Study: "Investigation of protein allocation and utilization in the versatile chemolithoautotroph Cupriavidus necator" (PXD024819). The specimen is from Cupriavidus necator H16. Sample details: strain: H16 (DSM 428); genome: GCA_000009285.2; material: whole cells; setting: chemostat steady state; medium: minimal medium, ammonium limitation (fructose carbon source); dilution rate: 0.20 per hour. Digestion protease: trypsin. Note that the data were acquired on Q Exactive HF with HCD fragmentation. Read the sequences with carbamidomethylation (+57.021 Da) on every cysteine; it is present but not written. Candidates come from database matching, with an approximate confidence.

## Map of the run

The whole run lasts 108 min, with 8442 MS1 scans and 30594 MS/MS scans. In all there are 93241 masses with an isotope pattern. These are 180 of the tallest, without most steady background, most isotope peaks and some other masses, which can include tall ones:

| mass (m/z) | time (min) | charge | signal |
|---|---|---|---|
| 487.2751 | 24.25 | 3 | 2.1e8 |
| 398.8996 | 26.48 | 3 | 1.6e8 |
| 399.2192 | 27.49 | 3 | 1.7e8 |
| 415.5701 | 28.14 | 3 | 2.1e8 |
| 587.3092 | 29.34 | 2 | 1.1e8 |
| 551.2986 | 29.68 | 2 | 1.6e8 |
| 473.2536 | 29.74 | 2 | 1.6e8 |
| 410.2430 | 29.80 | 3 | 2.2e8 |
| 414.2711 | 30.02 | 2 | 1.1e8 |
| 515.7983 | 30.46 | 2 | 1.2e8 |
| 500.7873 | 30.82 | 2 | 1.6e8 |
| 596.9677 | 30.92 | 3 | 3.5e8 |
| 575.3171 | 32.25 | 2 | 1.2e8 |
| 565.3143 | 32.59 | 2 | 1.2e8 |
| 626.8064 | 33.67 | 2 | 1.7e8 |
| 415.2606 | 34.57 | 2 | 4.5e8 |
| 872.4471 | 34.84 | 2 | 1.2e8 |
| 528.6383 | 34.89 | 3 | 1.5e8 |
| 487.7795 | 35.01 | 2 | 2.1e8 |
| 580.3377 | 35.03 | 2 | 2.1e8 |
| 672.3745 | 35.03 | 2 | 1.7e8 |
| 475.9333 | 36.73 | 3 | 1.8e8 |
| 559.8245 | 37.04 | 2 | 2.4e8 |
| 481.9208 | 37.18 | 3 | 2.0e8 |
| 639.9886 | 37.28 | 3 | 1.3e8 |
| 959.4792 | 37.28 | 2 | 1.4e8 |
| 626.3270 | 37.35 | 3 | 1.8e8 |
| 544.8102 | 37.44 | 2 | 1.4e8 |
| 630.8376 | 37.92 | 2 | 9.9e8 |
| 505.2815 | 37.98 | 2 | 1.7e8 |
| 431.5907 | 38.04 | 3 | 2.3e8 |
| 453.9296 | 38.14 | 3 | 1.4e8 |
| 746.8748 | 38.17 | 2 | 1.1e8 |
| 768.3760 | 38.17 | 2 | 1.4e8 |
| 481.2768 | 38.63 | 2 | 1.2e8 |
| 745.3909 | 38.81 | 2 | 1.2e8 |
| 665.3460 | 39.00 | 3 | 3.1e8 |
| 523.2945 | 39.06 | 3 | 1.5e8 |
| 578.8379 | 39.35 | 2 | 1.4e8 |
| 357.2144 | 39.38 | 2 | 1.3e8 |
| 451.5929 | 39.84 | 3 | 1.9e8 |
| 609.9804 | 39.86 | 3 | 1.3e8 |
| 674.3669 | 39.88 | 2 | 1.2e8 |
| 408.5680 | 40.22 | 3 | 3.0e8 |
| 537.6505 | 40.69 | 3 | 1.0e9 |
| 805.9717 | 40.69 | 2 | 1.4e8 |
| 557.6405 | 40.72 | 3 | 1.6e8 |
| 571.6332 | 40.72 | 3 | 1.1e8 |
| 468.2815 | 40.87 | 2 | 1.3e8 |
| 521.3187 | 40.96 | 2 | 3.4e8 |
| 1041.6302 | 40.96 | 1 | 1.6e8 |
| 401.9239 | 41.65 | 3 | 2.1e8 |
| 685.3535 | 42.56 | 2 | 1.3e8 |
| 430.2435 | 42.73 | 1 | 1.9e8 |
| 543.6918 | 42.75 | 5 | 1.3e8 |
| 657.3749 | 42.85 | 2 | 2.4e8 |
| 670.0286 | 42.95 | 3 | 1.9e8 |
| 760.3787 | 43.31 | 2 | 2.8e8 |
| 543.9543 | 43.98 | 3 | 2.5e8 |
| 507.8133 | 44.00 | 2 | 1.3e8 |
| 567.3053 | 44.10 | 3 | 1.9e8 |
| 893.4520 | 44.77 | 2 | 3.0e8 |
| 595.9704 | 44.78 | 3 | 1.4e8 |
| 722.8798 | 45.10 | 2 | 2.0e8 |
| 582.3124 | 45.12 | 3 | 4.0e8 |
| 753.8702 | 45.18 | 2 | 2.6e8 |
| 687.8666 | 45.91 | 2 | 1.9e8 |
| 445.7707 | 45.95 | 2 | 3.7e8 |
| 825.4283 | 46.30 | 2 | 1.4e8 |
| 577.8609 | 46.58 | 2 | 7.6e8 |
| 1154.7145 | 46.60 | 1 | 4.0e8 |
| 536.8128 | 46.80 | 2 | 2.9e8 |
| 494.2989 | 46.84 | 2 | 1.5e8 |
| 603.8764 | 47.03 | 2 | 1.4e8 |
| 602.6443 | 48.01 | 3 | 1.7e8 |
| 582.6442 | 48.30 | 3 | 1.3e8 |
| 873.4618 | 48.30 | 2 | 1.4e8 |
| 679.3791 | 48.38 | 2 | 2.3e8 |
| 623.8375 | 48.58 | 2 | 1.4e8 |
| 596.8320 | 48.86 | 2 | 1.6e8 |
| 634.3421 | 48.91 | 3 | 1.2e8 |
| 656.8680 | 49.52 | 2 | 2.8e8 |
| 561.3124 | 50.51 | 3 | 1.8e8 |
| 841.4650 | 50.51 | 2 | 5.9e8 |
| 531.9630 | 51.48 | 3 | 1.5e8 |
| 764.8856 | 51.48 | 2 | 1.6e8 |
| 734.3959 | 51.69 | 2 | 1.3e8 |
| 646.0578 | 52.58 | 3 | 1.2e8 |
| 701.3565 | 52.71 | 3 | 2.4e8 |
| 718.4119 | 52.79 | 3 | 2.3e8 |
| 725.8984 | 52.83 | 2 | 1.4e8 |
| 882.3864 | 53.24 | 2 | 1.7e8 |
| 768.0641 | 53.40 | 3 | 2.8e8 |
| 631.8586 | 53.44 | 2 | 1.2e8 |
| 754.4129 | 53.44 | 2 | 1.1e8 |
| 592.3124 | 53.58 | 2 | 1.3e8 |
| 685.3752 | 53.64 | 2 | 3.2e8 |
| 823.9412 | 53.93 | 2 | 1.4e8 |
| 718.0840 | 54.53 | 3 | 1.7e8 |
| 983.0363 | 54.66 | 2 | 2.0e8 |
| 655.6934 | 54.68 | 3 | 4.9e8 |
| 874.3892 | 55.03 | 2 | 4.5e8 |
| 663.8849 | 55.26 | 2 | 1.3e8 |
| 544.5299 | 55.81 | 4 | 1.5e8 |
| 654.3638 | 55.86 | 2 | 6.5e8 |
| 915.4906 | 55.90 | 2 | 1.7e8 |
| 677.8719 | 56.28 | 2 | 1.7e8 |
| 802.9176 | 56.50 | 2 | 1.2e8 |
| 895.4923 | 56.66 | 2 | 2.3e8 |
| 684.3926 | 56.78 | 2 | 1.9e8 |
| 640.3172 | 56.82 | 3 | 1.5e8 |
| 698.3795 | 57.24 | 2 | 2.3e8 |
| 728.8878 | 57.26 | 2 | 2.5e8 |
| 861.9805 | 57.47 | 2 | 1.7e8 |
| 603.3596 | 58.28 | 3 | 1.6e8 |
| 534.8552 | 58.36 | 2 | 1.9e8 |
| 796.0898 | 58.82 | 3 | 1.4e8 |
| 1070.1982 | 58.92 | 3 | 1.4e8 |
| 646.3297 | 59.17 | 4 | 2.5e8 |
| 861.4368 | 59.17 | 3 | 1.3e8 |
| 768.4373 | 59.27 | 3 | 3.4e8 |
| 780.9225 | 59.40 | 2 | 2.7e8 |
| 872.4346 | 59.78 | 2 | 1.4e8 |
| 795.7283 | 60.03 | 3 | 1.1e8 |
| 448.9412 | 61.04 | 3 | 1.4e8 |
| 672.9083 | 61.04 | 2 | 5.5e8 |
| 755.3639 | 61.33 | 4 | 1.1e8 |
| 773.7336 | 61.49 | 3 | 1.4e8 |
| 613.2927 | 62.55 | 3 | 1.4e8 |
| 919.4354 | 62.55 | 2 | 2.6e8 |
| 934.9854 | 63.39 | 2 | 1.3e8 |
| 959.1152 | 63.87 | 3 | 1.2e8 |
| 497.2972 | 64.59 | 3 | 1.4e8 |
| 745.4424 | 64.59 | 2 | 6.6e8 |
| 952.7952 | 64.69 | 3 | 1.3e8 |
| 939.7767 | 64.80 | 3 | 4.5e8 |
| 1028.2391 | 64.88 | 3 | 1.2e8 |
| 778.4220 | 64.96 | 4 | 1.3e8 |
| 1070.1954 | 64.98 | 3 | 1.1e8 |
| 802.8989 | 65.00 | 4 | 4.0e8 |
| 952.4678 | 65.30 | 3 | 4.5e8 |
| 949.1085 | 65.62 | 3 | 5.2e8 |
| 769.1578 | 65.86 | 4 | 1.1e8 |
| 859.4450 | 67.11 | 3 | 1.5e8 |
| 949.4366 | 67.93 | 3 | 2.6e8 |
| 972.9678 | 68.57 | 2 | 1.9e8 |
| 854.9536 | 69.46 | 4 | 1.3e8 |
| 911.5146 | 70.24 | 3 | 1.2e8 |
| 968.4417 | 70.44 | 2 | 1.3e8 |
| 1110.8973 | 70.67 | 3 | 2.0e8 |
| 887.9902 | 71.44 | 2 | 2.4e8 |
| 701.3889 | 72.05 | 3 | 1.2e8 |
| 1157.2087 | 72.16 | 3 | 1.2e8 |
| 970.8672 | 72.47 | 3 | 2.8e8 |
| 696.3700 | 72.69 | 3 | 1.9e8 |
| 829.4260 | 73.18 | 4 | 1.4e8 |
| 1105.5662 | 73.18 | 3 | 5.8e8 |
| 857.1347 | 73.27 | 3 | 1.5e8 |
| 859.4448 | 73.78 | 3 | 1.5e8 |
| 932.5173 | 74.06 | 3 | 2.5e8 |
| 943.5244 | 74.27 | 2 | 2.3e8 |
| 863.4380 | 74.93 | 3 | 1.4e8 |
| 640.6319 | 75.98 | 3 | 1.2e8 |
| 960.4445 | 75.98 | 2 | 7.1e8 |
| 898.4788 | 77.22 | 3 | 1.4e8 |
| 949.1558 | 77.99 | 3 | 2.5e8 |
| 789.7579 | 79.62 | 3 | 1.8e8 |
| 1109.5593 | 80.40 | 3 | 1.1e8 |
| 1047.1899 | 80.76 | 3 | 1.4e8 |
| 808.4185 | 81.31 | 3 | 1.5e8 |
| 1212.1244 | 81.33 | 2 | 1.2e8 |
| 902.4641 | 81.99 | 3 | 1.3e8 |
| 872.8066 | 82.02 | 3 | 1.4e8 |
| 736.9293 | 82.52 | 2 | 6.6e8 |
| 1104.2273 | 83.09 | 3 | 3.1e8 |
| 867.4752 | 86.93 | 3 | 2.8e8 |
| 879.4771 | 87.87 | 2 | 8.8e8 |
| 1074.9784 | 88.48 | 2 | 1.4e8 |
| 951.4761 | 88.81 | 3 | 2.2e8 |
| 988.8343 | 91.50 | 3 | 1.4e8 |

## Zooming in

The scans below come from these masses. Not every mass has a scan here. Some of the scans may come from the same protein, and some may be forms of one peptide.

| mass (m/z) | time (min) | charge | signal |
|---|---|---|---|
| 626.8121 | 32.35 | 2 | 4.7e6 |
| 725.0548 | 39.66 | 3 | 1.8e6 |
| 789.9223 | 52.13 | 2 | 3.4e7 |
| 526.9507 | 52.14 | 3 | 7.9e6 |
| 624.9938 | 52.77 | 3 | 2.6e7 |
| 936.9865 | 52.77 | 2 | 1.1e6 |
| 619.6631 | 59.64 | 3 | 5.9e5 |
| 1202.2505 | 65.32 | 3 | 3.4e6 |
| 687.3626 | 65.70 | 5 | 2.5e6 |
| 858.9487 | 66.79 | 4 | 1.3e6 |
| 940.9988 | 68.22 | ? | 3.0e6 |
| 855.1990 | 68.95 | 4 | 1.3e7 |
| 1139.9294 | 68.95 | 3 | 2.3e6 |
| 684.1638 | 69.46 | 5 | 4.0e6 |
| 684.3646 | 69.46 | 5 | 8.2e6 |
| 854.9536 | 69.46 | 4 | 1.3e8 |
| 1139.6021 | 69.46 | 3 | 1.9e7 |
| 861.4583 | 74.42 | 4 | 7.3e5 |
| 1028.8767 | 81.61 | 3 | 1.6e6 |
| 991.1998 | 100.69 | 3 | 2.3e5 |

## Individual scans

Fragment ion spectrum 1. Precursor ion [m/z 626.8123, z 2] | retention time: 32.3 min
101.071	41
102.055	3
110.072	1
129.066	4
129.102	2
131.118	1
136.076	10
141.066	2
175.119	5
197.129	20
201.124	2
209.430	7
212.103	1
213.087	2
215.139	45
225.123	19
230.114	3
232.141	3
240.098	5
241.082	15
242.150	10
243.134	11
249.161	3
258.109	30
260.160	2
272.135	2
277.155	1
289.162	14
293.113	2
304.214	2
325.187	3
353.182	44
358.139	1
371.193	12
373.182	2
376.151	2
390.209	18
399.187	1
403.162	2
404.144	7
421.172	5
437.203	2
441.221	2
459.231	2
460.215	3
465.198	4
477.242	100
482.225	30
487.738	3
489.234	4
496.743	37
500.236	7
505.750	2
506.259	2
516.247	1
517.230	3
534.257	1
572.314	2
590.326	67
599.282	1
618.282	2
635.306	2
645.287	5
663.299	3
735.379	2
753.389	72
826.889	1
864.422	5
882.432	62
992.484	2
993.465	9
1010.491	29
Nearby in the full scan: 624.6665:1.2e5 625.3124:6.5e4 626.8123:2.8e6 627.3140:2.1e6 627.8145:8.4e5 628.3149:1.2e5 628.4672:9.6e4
Identified fragments: 175.119: y1; 232.141: y2; 289.162: y3; 390.209: y4; 477.242: y5; 590.326: y6; 753.389: y7; 882.432: y8; 1010.491: y9; 505.750: y9(2+); 243.134: b2; 371.193: b3; 500.236: b4; 663.299: b5; 272.135: y3-17; 373.182: y4-17; 459.231: y5-18; 460.215: y5-17; 572.314: y6-18; 735.379: y7-18; 864.422: y8-18; 992.484: y9-18; 993.465: y9-17; 496.743: y9-18(2+); 225.123: b2-18; 353.182: b3-18; 482.225: b4-18; 645.287: b5-18; 102.055: a1; 215.139: a2; 635.306: a5; 201.124: int(IS); 230.114: int(QE-28); 240.098: int(QE-18); 242.150: int(LQ); 249.161: int(YI-28); 258.109: int(QE); 277.155: int(YI); 293.113: int(EY); 403.162: int(QEY-18); 421.172: int(QEY); 534.257: int(LQEY); 101.071: imm Q; 136.076: imm Y
Best hit: ELQEYISTGGR
Confidence: very strong
Lower-ranked matches: nothing close
Source protein: Cyclic nucleotide-binding domain-containing protein (hoxI, Q79IN9)

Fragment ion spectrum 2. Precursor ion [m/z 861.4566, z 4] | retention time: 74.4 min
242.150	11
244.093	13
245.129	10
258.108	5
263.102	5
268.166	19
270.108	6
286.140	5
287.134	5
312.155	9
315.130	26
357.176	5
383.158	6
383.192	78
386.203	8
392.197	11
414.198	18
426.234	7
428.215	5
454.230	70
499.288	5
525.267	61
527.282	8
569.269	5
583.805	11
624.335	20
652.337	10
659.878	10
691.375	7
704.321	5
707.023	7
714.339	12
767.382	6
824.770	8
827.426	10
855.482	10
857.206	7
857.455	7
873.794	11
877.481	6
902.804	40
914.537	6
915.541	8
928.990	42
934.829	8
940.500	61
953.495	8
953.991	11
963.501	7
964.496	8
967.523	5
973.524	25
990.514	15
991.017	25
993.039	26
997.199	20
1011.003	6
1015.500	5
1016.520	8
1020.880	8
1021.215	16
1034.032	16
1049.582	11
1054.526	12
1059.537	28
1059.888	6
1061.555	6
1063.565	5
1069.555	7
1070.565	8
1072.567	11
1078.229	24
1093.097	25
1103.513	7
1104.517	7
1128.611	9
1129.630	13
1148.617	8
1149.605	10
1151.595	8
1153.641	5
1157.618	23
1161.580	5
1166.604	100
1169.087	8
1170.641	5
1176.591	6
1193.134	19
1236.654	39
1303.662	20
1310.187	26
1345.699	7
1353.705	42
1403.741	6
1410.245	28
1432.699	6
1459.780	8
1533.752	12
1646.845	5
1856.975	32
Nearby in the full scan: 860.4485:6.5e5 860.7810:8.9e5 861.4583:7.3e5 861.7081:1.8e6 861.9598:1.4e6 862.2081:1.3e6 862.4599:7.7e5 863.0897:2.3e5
Identified fragments: 714.339: y5; 827.426: y6; 940.500: y7; 1069.555: y8; 1166.604: y9; 583.805: y9(2+); 1303.662: y10; 652.337: y10(2+); 1432.699: y11; 1533.752: y12; 767.382: y12(2+); 1646.845: y13; 1856.975: y15; 928.990: y15(2+); 993.039: y16(2+); 1049.582: y17(2+); 1093.097: y18(2+); 1157.618: y19(2+); 1193.134: y20(2+); 1236.654: y21(2+); 824.770: y21(3+); 1310.187: y22(2+); 873.794: y22(3+); 1353.705: y23(2+); 902.804: y23(3+); 1410.245: y24(2+); 1459.780: y25(2+); 973.524: y25(3+); 997.199: y26(3+); 1020.880: y27(3+); 1078.229: y29(3+); 268.166: b3; 383.192: b4; 454.230: b5; 525.267: b6; 624.335: b7; 1148.617: y19-18(2+); 426.234: a5; 857.206: precursor-17(4+); 242.150: int(AAV); 244.093: int(GDA); 258.108: int(DAA); 286.140: int(LGD); 315.130: int(GDAA); 357.176: int(LGDA); 691.375: int(PLITEH); 857.455: precursor-17(4+)+i; 1021.215: y27(3+)+i; 1070.565: y8+i
Best hit: [+26.0157]-ALGDAAVLSFSAESIKPLITEHPELIFNFMR
Confidence: strong
Lower-ranked matches: nothing close
Source protein: Cyclic nucleotide-binding domain-containing protein (hoxI, Q79IN9)

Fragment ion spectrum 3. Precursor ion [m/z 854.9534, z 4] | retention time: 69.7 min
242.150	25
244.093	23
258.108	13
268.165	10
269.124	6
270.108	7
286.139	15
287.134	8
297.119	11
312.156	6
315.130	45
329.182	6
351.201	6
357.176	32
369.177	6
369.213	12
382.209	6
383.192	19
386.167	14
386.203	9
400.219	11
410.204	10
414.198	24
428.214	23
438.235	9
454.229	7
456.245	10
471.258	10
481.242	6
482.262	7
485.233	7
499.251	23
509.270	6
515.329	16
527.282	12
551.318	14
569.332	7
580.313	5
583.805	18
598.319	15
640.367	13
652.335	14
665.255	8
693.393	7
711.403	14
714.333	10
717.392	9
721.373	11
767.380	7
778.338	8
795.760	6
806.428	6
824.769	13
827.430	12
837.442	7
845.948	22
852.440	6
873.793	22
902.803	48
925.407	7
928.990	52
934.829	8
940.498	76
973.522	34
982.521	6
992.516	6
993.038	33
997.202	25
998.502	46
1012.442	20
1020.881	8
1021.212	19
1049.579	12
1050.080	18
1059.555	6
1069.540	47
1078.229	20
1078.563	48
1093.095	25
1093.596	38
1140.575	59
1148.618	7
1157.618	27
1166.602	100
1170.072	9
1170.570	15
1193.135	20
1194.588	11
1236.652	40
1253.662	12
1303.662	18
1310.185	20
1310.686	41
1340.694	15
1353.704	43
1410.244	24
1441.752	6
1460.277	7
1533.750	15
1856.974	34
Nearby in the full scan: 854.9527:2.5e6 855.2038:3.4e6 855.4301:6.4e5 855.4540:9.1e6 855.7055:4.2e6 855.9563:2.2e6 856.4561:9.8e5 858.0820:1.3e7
Against scan 2, the neutral mass is about 26.01 Da lighter. The peaks in common include scan 2's y22(3+), y23(2+), y23(3+), y24(2+), y25(3+), y26(3+), y27(3+) and y29(3+). Shifted by that mass: scan 2's b3 to 242.150, b4 to 357.176, b5 to 428.214, b6 to 499.251, b7 to 598.319.
Identified fragments: 714.333: y5; 827.430: y6; 940.498: y7; 1069.540: y8; 1166.602: y9; 583.805: y9(2+); 1303.662: y10; 652.335: y10(2+); 1533.750: y12; 767.380: y12(2+); 1856.974: y15; 928.990: y15(2+); 1049.579: y17(2+); 1093.095: y18(2+); 1157.618: y19(2+); 1193.135: y20(2+); 795.760: y20(3+); 1236.652: y21(2+); 824.769: y21(3+); 1310.185: y22(2+); 873.793: y22(3+); 1353.704: y23(2+); 902.803: y23(3+); 1410.244: y24(2+); 973.522: y25(3+); 997.202: y26(3+); 1020.881: y27(3+); 1078.229: y29(3+); 242.150: b3; 357.176: b4; 428.214: b5; 499.251: b6; 598.319: b7; 711.403: b8; 1148.618: y19-18(2+); 410.204: b5-18; 481.242: b6-18; 580.313: b7-18; 693.393: b8-18; 329.182: a4; 400.219: a5; 471.258: a6; 244.093: int(GDA); 258.108: int(DAA); 286.139: int(LGD); 315.130: int(GDAA); 1021.212: y27(3+)+i; 1050.080: y17(2+)+i; 1078.563: y29(3+)+i; 1093.596: y18(2+)+i; 1310.686: y22(2+)+i
Best hit: ALGDAAVLSFSAESIKPLITEHPELIFNFMR
Confidence: very strong
Lower-ranked matches: nothing close
Source protein: Cyclic nucleotide-binding domain-containing protein (hoxI, Q79IN9)

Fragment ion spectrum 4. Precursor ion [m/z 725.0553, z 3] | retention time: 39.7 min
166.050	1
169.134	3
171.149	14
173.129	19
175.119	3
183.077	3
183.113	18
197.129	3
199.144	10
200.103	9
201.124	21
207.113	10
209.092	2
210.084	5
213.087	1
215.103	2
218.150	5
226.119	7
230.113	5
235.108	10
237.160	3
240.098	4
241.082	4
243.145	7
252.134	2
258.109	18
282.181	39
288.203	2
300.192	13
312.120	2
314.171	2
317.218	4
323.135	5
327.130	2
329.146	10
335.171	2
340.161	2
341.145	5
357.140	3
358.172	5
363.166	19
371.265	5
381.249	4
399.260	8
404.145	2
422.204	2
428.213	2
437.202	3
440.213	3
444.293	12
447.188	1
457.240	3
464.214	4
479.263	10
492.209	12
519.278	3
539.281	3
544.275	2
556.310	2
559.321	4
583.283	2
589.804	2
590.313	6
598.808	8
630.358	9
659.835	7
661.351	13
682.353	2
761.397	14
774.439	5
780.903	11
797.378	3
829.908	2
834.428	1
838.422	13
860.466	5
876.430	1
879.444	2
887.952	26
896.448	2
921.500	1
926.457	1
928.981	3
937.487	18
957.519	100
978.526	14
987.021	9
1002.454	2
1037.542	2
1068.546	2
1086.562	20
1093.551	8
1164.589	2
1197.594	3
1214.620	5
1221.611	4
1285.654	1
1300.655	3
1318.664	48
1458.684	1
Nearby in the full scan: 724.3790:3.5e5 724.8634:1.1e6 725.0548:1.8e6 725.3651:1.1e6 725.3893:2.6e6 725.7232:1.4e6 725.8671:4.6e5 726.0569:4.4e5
Identified fragments: 218.150: y2; 317.218: y3; 519.278: y5; 590.313: y6; 661.351: y7; 774.439: y8; 921.500: y9; 978.526: y10; 1093.551: y11; 1164.589: y12; 1221.611: y13; 1318.664: y14; 659.835: y14(2+); 780.903: y16(2+); 838.422: y17(2+); 887.952: y18(2+); 937.487: y19(2+); 987.021: y20(2+); 1037.542: y21(2+); 201.124: b2; 300.192: b3; 399.260: b4; 928.981: b19(2+); 1300.655: y14-18; 829.908: y17-17(2+); 879.444: y18-17(2+); 183.113: b2-18; 282.181: b3-18; 381.249: b4-18; 589.804: b12-17(2+); 173.129: a2; 371.265: a4; 171.149: int(VV-28); 199.144: int(VV); 215.103: int(VD); 226.119: int(PGA); 230.113: int(AAS); 243.145: int(NK); 314.171: int(VVD); 329.146: int(VDN); 341.145: int(PGAN[+0.9840]); 358.172: int(DNK); 428.213: int(VVDN); 457.240: int(VDNK)
Best hit: VTVVVDNKPGAN[+0.9840]GFIAASDVAK
Confidence: very strong
Lower-ranked matches: nothing close
Source protein: Probable extra-cytoplasmic solute receptor (H16_B0066, Q0K552)

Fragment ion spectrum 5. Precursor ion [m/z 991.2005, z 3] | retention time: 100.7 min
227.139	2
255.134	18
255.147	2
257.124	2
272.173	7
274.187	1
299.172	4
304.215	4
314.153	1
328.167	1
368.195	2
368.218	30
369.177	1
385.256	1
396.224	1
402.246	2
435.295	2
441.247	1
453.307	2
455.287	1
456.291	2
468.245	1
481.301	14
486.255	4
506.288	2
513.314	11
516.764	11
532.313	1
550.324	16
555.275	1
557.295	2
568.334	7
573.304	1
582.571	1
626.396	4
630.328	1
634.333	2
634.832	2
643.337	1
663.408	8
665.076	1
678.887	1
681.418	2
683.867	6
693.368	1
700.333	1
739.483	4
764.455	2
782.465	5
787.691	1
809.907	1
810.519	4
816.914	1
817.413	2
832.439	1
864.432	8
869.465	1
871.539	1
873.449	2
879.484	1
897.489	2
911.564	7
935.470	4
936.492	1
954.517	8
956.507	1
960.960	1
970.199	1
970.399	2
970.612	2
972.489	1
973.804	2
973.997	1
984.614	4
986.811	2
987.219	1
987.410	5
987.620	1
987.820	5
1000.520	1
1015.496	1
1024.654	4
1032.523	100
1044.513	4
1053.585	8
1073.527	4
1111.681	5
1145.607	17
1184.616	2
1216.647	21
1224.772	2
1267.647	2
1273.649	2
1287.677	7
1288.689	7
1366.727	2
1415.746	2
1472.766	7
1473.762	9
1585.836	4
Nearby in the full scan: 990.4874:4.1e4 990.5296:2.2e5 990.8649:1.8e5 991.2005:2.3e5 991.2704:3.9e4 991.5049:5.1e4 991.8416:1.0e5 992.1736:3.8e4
Identified fragments: none
Best hit: unknown

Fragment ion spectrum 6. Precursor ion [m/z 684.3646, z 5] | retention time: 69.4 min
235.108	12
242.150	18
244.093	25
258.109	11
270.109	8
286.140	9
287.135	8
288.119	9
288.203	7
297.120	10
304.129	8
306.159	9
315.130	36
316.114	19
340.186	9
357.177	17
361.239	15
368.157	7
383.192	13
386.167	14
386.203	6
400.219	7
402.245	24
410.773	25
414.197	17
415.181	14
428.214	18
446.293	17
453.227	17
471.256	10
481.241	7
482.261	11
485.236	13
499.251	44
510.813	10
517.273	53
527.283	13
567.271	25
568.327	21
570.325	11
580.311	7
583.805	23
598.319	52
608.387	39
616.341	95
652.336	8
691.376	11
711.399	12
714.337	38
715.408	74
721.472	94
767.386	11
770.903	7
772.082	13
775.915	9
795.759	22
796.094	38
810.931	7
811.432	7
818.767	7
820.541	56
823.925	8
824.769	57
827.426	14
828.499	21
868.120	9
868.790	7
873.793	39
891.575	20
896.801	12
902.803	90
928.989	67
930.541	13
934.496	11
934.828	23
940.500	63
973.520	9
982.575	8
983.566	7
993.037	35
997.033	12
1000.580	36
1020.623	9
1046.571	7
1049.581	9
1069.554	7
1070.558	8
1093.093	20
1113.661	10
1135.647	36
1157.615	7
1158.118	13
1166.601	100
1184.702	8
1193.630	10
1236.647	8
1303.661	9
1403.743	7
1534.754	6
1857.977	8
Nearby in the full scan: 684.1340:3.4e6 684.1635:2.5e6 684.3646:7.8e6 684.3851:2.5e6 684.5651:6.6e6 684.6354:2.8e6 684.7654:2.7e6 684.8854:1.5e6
Identified fragments: 306.159: y2; 453.227: y3; 567.271: y4; 714.337: y5; 827.426: y6; 940.500: y7; 1069.554: y8; 1166.601: y9; 583.805: y9(2+); 1303.661: y10; 652.336: y10(2+); 767.386: y12(2+); 823.925: y13(2+); 928.989: y15(2+); 1049.581: y17(2+); 1093.093: y18(2+); 1157.615: y19(2+); 772.082: y19(3+); 795.759: y20(3+); 1236.647: y21(2+); 824.769: y21(3+); 873.793: y22(3+); 902.803: y23(3+); 973.520: y25(3+); 242.150: b3; 357.177: b4; 428.214: b5; 499.251: b6; 598.319: b7; 711.399: b8; 481.241: b6-18; 580.311: b7-18; 400.219: a5; 471.256: a6; 570.325: a7; 235.108: int(SF); 244.093: int(GDA); 258.109: int(DAA); 270.109: int(SAE-18); 286.140: int(LGD); 288.119: int(SAE); 315.130: int(GDAA); 340.186: int(PEL); 368.157: int(TEH); 691.376: int(PLITEH); 796.094: y20(3+)+i; 1070.558: y8+i; 1158.118: y19(2+)+i
Best hit: ALGDAAVLSFSAESIKPLITEHPELIFNFMR at M+1
Confidence: very strong
Lower-ranked matches: nothing close
Source protein: Cyclic nucleotide-binding domain-containing protein (hoxI, Q79IN9)

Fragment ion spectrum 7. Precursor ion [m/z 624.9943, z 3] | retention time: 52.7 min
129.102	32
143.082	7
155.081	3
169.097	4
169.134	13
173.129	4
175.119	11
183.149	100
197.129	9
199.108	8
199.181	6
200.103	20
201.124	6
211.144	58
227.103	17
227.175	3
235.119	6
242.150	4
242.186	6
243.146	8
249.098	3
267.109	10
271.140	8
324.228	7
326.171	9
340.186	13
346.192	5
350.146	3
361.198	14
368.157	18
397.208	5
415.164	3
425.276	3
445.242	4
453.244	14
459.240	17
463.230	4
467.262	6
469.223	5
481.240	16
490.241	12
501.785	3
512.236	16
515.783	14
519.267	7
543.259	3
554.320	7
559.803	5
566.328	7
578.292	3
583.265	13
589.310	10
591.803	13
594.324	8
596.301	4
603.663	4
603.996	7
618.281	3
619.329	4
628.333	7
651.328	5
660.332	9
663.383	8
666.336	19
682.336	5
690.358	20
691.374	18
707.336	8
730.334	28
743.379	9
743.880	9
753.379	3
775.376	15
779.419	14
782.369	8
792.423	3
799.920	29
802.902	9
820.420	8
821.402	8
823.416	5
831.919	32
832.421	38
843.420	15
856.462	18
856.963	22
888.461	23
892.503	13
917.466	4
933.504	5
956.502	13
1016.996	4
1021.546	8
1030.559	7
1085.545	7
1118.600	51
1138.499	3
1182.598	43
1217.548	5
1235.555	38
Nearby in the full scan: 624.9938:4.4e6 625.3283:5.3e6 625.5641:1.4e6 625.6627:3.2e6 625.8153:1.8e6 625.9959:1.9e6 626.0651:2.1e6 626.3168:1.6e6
Identified fragments: 175.119: y1; 469.223: y3; 583.265: y4; 730.334: y5; 843.420: y6; 956.502: y7; 1085.545: y8; 1182.598: y9; 591.803: y9(2+); 660.332: y10(2+); 775.376: y12(2+); 831.919: y13(2+); 888.461: y14(2+); 211.144: b2; 324.228: b3; 425.276: b4; 554.320: b5; 691.374: b6; 346.192: b6(2+); 917.466: b8; 459.240: b8(2+); 1030.559: b9; 515.783: b9(2+); 519.267: y4-64; 666.336: y5-64; 779.419: y6-64; 892.503: y7-64; 1021.546: y8-64; 1118.600: y9-64; 559.803: y9-64(2+); 628.333: y10-64(2+); 651.328: y10-18(2+); 743.379: y12-64(2+); 799.920: y13-64(2+); 856.462: y14-64(2+); 183.149: a2; 663.383: a6; 603.663: precursor-64(3+); 340.186: int(PEL); 350.146: int(TEH-18); 368.157: int(TEH); 481.240: int(ITEH); 603.996: precursor-64(3+)+i; 743.880: y12-64(2+)+i; 832.421: y13(2+)+i; 856.963: y14-64(2+)+i
Best hit: PLITEHPELIFNFM[+15.9949]R
Confidence: very strong
Lower-ranked matches: nothing close
Source protein: Cyclic nucleotide-binding domain-containing protein (hoxI, Q79IN9)

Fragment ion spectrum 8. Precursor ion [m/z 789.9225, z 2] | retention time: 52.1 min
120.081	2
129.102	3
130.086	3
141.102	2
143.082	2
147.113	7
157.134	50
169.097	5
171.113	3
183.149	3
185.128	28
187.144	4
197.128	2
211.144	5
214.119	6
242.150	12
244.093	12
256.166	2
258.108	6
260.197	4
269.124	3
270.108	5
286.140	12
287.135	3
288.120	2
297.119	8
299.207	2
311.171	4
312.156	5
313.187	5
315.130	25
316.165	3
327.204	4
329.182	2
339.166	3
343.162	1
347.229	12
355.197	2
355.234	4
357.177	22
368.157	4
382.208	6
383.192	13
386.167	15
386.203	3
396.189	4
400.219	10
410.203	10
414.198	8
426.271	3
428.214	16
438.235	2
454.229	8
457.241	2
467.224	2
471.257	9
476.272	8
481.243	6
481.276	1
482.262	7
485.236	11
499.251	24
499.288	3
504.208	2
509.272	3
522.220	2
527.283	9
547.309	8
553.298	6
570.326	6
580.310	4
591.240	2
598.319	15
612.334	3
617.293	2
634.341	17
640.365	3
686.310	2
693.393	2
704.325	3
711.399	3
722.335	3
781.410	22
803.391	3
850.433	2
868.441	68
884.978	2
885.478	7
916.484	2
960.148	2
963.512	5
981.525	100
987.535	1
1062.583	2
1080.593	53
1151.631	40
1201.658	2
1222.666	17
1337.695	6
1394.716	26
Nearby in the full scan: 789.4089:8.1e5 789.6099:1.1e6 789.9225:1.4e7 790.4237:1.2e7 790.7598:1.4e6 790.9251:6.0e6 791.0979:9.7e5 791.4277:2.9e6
Relative to scan 3, this peptide measures about 1837.95 Da lighter. Shared peaks include scan 3's b3, b4, b5, b6, b7 and b8.
Identified fragments: 147.113: y1; 260.197: y2; 347.229: y3; 476.272: y4; 547.309: y5; 634.341: y6; 781.410: y7; 868.441: y8; 981.525: y9; 1080.593: y10; 1151.631: y11; 1222.666: y12; 1337.695: y13; 1394.716: y14; 185.128: b2; 242.150: b3; 357.177: b4; 428.214: b5; 499.251: b6; 598.319: b7; 711.399: b8; 129.102: y1-18; 130.086: y1-17; 850.433: y8-18; 963.512: y9-18; 482.262: y9-18(2+); 1062.583: y10-18; 339.166: b4-18; 410.203: b5-18; 481.243: b6-18; 580.310: b7-18; 693.393: b8-18; 157.134: a2; 329.182: a4; 400.219: a5; 471.257: a6; 570.326: a7; 143.082: int(AA); 171.113: int(LG); 244.093: int(GDA); 258.108: int(DAA); 270.108: int(SAE-18); 286.140: int(LGD); 288.120: int(SAE); 315.130: int(GDAA); 355.234: int(AAVL); 120.081: imm F
Best hit: ALGDAAVLSFSAESIK
Confidence: very strong
Lower-ranked matches: nothing close
Source protein: Cyclic nucleotide-binding domain-containing protein (hoxI, Q79IN9)

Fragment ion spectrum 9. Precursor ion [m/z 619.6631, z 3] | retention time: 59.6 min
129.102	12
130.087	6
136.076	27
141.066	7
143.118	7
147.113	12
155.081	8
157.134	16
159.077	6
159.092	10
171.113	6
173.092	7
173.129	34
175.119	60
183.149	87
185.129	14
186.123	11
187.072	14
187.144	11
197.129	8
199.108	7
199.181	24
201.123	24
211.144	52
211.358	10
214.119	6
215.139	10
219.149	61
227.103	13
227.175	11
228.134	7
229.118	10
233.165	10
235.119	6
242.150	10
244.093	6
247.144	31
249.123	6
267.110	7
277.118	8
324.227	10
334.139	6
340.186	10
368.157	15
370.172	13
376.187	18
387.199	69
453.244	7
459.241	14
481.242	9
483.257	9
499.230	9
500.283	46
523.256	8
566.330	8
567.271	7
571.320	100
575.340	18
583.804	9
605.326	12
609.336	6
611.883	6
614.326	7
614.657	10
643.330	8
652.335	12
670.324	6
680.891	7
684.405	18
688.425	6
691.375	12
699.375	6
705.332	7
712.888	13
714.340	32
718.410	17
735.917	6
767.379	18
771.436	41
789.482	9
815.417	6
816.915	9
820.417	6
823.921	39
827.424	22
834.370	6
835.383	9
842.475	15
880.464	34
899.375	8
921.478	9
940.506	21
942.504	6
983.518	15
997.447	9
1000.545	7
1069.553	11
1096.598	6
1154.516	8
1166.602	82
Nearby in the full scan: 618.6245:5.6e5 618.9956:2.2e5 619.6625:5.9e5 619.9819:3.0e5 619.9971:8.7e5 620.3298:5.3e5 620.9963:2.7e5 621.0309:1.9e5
Relative to scan 7, the neutral mass is about 15.99 Da lighter. The peaks in common include that scan's b2, b3, b6, b8(2+) and y1. Moved by the same mass: scan 7's y4 to 567.271, y5 to 714.340, y6 to 827.424, y7 to 940.506, y8 to 1069.553.
Identified fragments: 175.119: y1; 567.271: y4; 714.340: y5; 827.424: y6; 940.506: y7; 1069.553: y8; 1166.602: y9; 583.804: y9(2+); 652.335: y10(2+); 767.379: y12(2+); 823.921: y13(2+); 880.464: y14(2+); 211.144: b2; 324.227: b3; 691.375: b6; 459.241: b8(2+); 643.330: y10-18(2+); 183.149: a2; 340.186: int(PEL); 368.157: int(TEH); 481.242: int(ITEH)
Best hit: PLITEHPELIFNFMR
Confidence: very strong
Lower-ranked matches: nothing close
Source protein: Cyclic nucleotide-binding domain-containing protein (hoxI, Q79IN9)

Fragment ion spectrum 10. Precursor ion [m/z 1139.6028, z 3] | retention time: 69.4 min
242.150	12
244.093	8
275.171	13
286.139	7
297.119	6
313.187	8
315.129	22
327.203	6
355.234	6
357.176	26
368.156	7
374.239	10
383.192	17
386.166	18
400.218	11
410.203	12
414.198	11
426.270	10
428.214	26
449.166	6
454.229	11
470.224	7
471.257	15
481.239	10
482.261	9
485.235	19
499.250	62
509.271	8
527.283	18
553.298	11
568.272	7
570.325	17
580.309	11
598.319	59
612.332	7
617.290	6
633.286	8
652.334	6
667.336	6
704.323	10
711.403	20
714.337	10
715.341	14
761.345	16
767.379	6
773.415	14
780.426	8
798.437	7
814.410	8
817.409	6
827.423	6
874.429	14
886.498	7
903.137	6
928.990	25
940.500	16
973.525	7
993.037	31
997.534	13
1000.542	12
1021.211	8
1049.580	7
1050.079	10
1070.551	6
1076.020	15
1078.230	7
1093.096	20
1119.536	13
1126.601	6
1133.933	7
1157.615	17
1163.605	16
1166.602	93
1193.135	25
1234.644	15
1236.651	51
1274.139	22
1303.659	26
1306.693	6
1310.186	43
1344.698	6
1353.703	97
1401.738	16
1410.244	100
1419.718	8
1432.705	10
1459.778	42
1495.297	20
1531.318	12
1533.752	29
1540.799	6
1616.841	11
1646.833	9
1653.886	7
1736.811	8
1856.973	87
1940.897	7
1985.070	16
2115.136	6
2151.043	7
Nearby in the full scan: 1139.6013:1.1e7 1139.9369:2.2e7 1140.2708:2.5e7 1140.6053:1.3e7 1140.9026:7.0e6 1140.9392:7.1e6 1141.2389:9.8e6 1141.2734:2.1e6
The same neutral mass as scan 3, in a different charge state and at about the same time. Shared peaks include scan 3's y18(2+), y19(2+), y20(2+), y21(2+), y22(2+), y23(2+), y24(2+) and y29(3+).
Identified fragments: 714.337: y5; 827.423: y6; 940.500: y7; 1166.602: y9; 1303.659: y10; 652.334: y10(2+); 1533.752: y12; 767.379: y12(2+); 1646.833: y13; 1856.973: y15; 928.990: y15(2+); 1049.580: y17(2+); 1093.096: y18(2+); 1157.615: y19(2+); 1193.135: y20(2+); 1236.651: y21(2+); 1310.186: y22(2+); 1353.703: y23(2+); 1410.244: y24(2+); 1459.778: y25(2+); 1495.297: y26(2+); 1616.841: y29(2+); 1078.230: y29(3+); 242.150: b3; 357.176: b4; 428.214: b5; 499.250: b6; 598.319: b7; 711.403: b8; 798.437: b9; 1344.698: y23-18(2+); 1401.738: y24-17(2+); 410.203: b5-18; 481.239: b6-18; 580.309: b7-18; 780.426: b9-18; 400.218: a5; 471.257: a6; 570.325: a7; 1133.933: precursor-17(3+); 244.093: int(GDA); 286.139: int(LGD); 315.129: int(GDAA); 355.234: int(AAVL); 368.156: int(TEH); 426.270: int(SIKP); 1050.079: y17(2+)+i
Best hit: ALGDAAVLSFSAESIKPLITEHPELIFNFMR
Confidence: very strong
Lower-ranked matches: nothing close
Source protein: Cyclic nucleotide-binding domain-containing protein (hoxI, Q79IN9)

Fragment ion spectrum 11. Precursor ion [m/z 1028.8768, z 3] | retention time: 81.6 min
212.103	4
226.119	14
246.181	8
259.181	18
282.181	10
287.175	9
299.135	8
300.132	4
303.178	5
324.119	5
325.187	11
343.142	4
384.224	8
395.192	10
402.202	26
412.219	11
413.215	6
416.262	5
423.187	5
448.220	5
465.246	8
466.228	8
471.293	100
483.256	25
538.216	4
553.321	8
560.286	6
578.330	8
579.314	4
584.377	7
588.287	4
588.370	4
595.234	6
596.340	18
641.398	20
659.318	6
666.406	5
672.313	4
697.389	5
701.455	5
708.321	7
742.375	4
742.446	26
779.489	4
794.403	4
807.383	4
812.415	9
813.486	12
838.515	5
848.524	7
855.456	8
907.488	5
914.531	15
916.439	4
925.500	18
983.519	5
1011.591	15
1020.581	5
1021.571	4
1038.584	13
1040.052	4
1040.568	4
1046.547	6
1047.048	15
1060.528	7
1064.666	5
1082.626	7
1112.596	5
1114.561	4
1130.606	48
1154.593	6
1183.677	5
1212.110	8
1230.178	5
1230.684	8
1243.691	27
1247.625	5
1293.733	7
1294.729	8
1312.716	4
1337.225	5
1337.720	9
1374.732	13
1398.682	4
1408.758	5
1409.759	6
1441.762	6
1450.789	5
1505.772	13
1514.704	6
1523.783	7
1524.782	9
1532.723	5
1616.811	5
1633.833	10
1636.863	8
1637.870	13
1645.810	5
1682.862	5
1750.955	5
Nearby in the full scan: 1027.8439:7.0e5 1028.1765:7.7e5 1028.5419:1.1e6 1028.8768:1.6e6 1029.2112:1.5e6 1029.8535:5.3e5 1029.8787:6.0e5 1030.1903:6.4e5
Identified fragments: 246.181: y2; 471.293: y4; 584.377: y5; 641.398: y6; 742.446: y7; 813.486: y8; 914.531: y9; 1130.606: y11; 1243.691: y12; 1374.732: y13; 1505.772: y14; 1633.833: y15; 1441.762: y27(2+); 299.135: b3; 412.219: b4; 483.256: b5; 596.340: b6; 697.389: b7; 812.415: b8; 925.500: b9; 1038.584: b10; 1450.789: b14; 1112.596: y11-18; 1616.811: y15-17; 395.192: b4-17; 465.246: b5-18; 466.228: b5-17; 578.330: b6-18; 579.314: b6-17; 794.403: b8-18; 907.488: b9-18; 1020.581: b10-18; 384.224: a4; 212.103: int(NP); 226.119: int(PQ); 282.181: int(PLA); 300.132: int(GNQ); 325.187: int(NPL); 413.215: int(LGNQ)
Best hit: SNPLAITDLLGNQIQMMITDTATGLPQVK at M+1
Confidence: very strong
Lower-ranked matches: nothing close
Source protein: Probable extra-cytoplasmic solute receptor (H16_B0066, Q0K552)

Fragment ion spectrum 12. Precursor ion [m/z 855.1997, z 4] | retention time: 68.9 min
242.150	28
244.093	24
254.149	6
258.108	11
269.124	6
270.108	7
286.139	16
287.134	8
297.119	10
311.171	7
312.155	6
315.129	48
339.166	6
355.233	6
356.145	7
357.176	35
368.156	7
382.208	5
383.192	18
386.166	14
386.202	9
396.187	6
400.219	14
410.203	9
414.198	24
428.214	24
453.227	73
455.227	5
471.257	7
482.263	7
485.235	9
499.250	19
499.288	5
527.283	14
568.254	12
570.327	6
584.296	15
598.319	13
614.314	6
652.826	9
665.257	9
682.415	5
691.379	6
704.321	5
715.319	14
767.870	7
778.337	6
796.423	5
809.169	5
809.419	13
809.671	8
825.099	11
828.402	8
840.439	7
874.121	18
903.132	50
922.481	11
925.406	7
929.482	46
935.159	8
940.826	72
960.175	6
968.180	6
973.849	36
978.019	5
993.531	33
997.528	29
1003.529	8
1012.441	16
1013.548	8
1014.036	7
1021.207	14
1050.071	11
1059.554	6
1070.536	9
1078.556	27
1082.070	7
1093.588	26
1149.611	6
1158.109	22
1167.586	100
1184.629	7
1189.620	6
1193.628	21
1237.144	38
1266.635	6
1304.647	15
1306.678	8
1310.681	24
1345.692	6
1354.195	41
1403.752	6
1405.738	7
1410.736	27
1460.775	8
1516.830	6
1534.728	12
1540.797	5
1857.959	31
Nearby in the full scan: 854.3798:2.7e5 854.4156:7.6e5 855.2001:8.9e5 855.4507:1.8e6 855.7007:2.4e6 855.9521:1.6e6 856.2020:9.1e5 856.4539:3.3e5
Compared with scan 10, this peptide measures about 0.98 Da heavier. Shared peaks include scan 10's b3, b4, b5, b6 and b7. Moved by the same mass, divided by the ion's charge: scan 10's y5 to 715.319, y6 to 828.402, y9 to 1167.586, y10 to 1304.647, y10(2+) to 652.826.
Identified fragments: 453.227: y3; 568.254: y4; 715.319: y5; 828.402: y6; 1070.536: y8; 1167.586: y9; 584.296: y9(2+); 1304.647: y10; 652.826: y10(2+); 1534.728: y12; 767.870: y12(2+); 1857.959: y15; 929.482: y15(2+); 993.531: y16(2+); 1050.071: y17(2+); 1093.588: y18(2+); 1158.109: y19(2+); 1193.628: y20(2+); 1237.144: y21(2+); 825.099: y21(3+); 1310.681: y22(2+); 874.121: y22(3+); 1354.195: y23(2+); 903.132: y23(3+); 1410.736: y24(2+); 940.826: y24(3+); 973.849: y25(3+); 997.528: y26(3+); 1021.207: y27(3+); 1059.554: y28(3+); 1078.556: y29(3+); 809.169: y29(4+); 242.150: b3; 357.176: b4; 428.214: b5; 499.250: b6; 598.319: b7; 1184.629: y20-18(2+); 1345.692: y23-17(2+); 339.166: b4-18; 410.203: b5-18; 400.219: a5; 471.257: a6; 570.327: a7; 244.093: int(GDA); 258.108: int(DAA); 286.139: int(LGD); 315.129: int(GDAA); 355.233: int(AAVL); 368.156: int(TEH); 691.379: int(PLITEH); 809.419: y29(4+)+i; 809.671: y29(4+)+2i
Best hit: ALGDAAVLSFSAESIKPLITEHPELIFN[+0.9840]FMR
Confidence: very strong
Lower-ranked matches: nothing close
Source protein: Cyclic nucleotide-binding domain-containing protein (hoxI, Q79IN9)

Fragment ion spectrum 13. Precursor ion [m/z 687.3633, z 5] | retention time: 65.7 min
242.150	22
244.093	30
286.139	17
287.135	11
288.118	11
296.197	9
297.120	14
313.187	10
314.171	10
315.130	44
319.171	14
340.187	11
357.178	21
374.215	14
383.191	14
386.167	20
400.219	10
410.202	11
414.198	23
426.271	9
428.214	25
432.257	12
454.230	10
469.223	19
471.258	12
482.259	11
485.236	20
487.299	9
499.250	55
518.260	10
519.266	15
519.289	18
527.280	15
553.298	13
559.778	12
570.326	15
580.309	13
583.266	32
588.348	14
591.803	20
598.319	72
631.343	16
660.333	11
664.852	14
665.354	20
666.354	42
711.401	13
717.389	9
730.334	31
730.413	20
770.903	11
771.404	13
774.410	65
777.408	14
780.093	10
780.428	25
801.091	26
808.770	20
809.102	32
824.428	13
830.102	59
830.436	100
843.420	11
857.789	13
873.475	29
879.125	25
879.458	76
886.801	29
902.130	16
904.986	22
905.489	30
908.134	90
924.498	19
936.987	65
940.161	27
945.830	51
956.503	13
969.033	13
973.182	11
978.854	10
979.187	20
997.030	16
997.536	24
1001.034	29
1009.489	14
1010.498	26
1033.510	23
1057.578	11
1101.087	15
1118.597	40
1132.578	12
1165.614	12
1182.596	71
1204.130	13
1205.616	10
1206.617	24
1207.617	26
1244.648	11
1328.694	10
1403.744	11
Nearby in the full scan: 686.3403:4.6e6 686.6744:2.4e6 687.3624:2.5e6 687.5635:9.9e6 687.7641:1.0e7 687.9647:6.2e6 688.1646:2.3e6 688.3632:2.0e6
Compared with scan 10, the neutral mass is about 15.99 Da heavier. Recurring here: that scan's b3, b4, b5, b6, b7 and b8. Moved by the same mass, divided by the ion's charge: that scan's y5 to 730.334, y6 to 843.420, y7 to 956.503, y9 to 1182.596, y10(2+) to 660.333.
Identified fragments: 469.223: y3; 583.266: y4; 730.334: y5; 843.420: y6; 956.503: y7; 1182.596: y9; 591.803: y9(2+); 660.333: y10(2+); 936.987: y15(2+); 1001.034: y16(2+); 1101.087: y18(2+); 1165.614: y19(2+); 777.408: y19(3+); 801.091: y20(3+); 1244.648: y21(2+); 830.102: y21(3+); 879.125: y22(3+); 908.134: y23(3+); 945.830: y24(3+); 978.854: y25(3+); 242.150: b3; 357.178: b4; 428.214: b5; 499.250: b6; 598.319: b7; 711.401: b8; 1057.578: b21(2+); 519.266: y4-64; 1118.597: y9-64; 879.458: y14-18(2+); 904.986: y15-64(2+); 969.033: y16-64(2+); 410.202: b5-18; 580.309: b7-18; 780.428: b9-18; 400.219: a5; 471.258: a6; 570.326: a7; 244.093: int(GDA); 286.139: int(LGD); 288.118: int(SAE); 315.130: int(GDAA); 340.187: int(PEL); 426.271: int(SIKP); 830.436: y21(3+)+i; 905.489: y15-64(2+)+i; 979.187: y25(3+)+i
Best hit: ALGDAAVLSFSAESIKPLITEHPELIFNFM[+15.9949]R
Confidence: very strong
Lower-ranked matches: nothing close
Source protein: Cyclic nucleotide-binding domain-containing protein (hoxI, Q79IN9)

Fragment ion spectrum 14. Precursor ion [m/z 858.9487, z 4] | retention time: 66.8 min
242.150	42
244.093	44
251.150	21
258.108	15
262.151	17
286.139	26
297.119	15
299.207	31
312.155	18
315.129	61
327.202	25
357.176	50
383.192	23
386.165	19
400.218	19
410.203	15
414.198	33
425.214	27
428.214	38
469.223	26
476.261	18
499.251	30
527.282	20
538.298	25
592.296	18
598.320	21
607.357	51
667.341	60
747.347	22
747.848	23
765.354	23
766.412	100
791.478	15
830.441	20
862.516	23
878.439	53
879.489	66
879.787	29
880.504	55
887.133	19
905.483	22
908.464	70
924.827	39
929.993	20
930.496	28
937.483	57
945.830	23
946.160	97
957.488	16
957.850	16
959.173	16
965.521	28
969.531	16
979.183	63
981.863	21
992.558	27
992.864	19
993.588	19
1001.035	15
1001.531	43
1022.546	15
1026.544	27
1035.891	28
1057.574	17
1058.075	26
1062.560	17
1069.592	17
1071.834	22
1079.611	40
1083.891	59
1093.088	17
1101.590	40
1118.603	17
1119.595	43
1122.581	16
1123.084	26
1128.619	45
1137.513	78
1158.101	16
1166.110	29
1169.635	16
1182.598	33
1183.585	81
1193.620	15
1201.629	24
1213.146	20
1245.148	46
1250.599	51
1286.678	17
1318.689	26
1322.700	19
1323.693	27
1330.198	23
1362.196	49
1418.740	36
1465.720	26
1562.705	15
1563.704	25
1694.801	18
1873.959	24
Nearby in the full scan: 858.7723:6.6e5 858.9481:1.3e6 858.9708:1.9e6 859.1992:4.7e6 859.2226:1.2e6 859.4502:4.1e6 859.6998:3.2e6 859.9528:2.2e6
Same neutral mass as scan 13, in a different charge state. Recurring here: that scan's b5, b6, b7, b21(2+), y3, y9, y16(2+) and y24(3+).
Identified fragments: 469.223: y3; 1182.598: y9; 1001.035: y16(2+); 945.830: y24(3+); 242.150: b3; 357.176: b4; 428.214: b5; 499.251: b6; 598.320: b7; 1057.574: b21(2+); 1118.603: y9-64; 410.203: b5-18; 1166.110: b23-17(2+); 1286.678: b25-18(2+); 400.218: a5; 1058.075: b21(2+)+i
Best hit: ALGDAAVLSFSAESIKPLITEHPELIFNFM[+15.9949]R
Confidence: strong
Lower-ranked matches: nothing close
Source protein: Cyclic nucleotide-binding domain-containing protein (hoxI, Q79IN9)

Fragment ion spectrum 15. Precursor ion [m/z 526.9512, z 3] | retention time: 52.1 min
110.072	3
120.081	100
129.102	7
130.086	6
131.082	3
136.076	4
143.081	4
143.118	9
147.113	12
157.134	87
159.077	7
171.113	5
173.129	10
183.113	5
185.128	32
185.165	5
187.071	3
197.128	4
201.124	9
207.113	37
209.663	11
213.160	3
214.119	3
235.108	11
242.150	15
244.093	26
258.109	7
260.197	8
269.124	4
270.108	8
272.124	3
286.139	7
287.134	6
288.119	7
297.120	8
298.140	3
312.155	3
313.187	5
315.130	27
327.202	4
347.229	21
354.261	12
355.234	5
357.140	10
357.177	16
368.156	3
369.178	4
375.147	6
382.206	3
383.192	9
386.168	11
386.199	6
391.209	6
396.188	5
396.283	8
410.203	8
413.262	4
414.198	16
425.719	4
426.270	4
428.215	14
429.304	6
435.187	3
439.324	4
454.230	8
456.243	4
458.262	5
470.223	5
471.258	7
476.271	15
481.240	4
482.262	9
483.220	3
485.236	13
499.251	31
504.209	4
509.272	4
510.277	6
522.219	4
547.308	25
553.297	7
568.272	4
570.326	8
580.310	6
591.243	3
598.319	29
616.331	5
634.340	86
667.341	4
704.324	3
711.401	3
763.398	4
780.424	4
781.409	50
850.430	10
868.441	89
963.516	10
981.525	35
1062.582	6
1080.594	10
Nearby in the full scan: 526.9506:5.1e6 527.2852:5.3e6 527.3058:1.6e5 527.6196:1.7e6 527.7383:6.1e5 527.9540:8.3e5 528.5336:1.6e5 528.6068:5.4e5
Same neutral mass as scan 8, in a different charge state and at about the same time. Shared peaks include scan 8's y3, y4, y5, y6, y7, y8, y9 and y10.
Identified fragments: 147.113: y1; 260.197: y2; 347.229: y3; 476.271: y4; 547.308: y5; 634.340: y6; 781.409: y7; 391.209: y7(2+); 868.441: y8; 981.525: y9; 1080.594: y10; 185.128: b2; 242.150: b3; 357.177: b4; 428.215: b5; 499.251: b6; 598.319: b7; 711.401: b8; 129.102: y1-18; 130.086: y1-17; 458.262: y4-18; 616.331: y6-18; 763.398: y7-18; 382.206: y7-18(2+); 850.430: y8-18; 425.719: y8-18(2+); 963.516: y9-18; 482.262: y9-18(2+); 1062.582: y10-18; 410.203: b5-18; 481.240: b6-18; 580.310: b7-18; 780.424: b9-18; 157.134: a2; 471.258: a6; 570.326: a7; 131.082: int(SA-28); 143.081: int(AA); 143.118: int(LG-28); 159.077: int(SA); 171.113: int(LG); 173.129: int(LS-28); 183.113: int(LS-18); 185.165: int(VL-28); 187.071: int(DA); 201.124: int(LS); 207.113: int(SF-28); 213.160: int(VL); 235.108: int(SF); 244.093: int(GDA); 258.109: int(DAA); 270.108: int(SAE-18); 286.139: int(LGD); 288.119: int(SAE); 315.130: int(GDAA); 355.234: int(AAVL); 435.187: int(FSAE); 120.081: imm F
Best hit: ALGDAAVLSFSAESIK
Confidence: very strong
Lower-ranked matches: nothing close
Source protein: Cyclic nucleotide-binding domain-containing protein (hoxI, Q79IN9)

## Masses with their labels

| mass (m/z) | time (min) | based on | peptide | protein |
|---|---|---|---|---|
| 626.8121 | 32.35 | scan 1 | ELQEYISTGGR | hoxI |
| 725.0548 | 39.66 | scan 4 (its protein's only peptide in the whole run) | VTVVVDNKPGAN[+0.9840]GFIAASDVAK | Probable extra-cytoplasmic solute receptor (Q0K552) (rests on one peptide) |
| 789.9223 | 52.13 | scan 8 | ALGDAAVLSFSAESIK | hoxI |
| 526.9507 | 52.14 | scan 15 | ALGDAAVLSFSAESIK | hoxI |
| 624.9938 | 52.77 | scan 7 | PLITEHPELIFNFM[+15.9949]R | hoxI |
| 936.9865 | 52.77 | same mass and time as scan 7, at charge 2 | PLITEHPELIFNFM[+15.9949]R | hoxI |
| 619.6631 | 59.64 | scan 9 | PLITEHPELIFNFMR | hoxI |
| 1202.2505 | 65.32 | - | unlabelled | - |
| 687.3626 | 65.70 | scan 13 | ALGDAAVLSFSAESIKPLITEHPELIFNFM[+15.9949]R | hoxI |
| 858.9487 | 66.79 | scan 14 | ALGDAAVLSFSAESIKPLITEHPELIFNFM[+15.9949]R | hoxI |
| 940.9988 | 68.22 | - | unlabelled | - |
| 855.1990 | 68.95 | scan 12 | ALGDAAVLSFSAESIKPLITEHPELIFN[+0.9840]FMR | hoxI |
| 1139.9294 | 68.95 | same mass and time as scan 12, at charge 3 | ALGDAAVLSFSAESIKPLITEHPELIFN[+0.9840]FMR | hoxI |
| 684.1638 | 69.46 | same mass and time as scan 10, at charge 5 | ALGDAAVLSFSAESIKPLITEHPELIFNFMR | hoxI |
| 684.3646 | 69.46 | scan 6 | ALGDAAVLSFSAESIKPLITEHPELIFNFMR at M+1 | hoxI |
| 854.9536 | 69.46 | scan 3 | ALGDAAVLSFSAESIKPLITEHPELIFNFMR | hoxI |
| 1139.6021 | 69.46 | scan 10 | ALGDAAVLSFSAESIKPLITEHPELIFNFMR | hoxI |
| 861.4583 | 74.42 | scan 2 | [+26.0157]-ALGDAAVLSFSAESIKPLITEHPELIFNFMR | hoxI |
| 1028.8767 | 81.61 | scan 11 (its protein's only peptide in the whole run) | SNPLAITDLLGNQIQMMITDTATGLPQVK at M+1 | Probable extra-cytoplasmic solute receptor (Q0K552) (rests on one peptide) |
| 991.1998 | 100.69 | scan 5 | unlabelled | - |

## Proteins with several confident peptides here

- Scans 1, 2, 3, 6, 7, 8, 9, 10, 12, 13, 14 and 15: 4 peptides of Cyclic nucleotide-binding domain-containing protein (hoxI, Q79IN9). These scans cover residues 105-135 and 154-164 of its 167 residues.
- Scans 4 and 11: 2 peptides of Probable extra-cytoplasmic solute receptor (H16_B0066, Q0K552). These scans cover residues 60-81 and 184-212 of its 321 residues.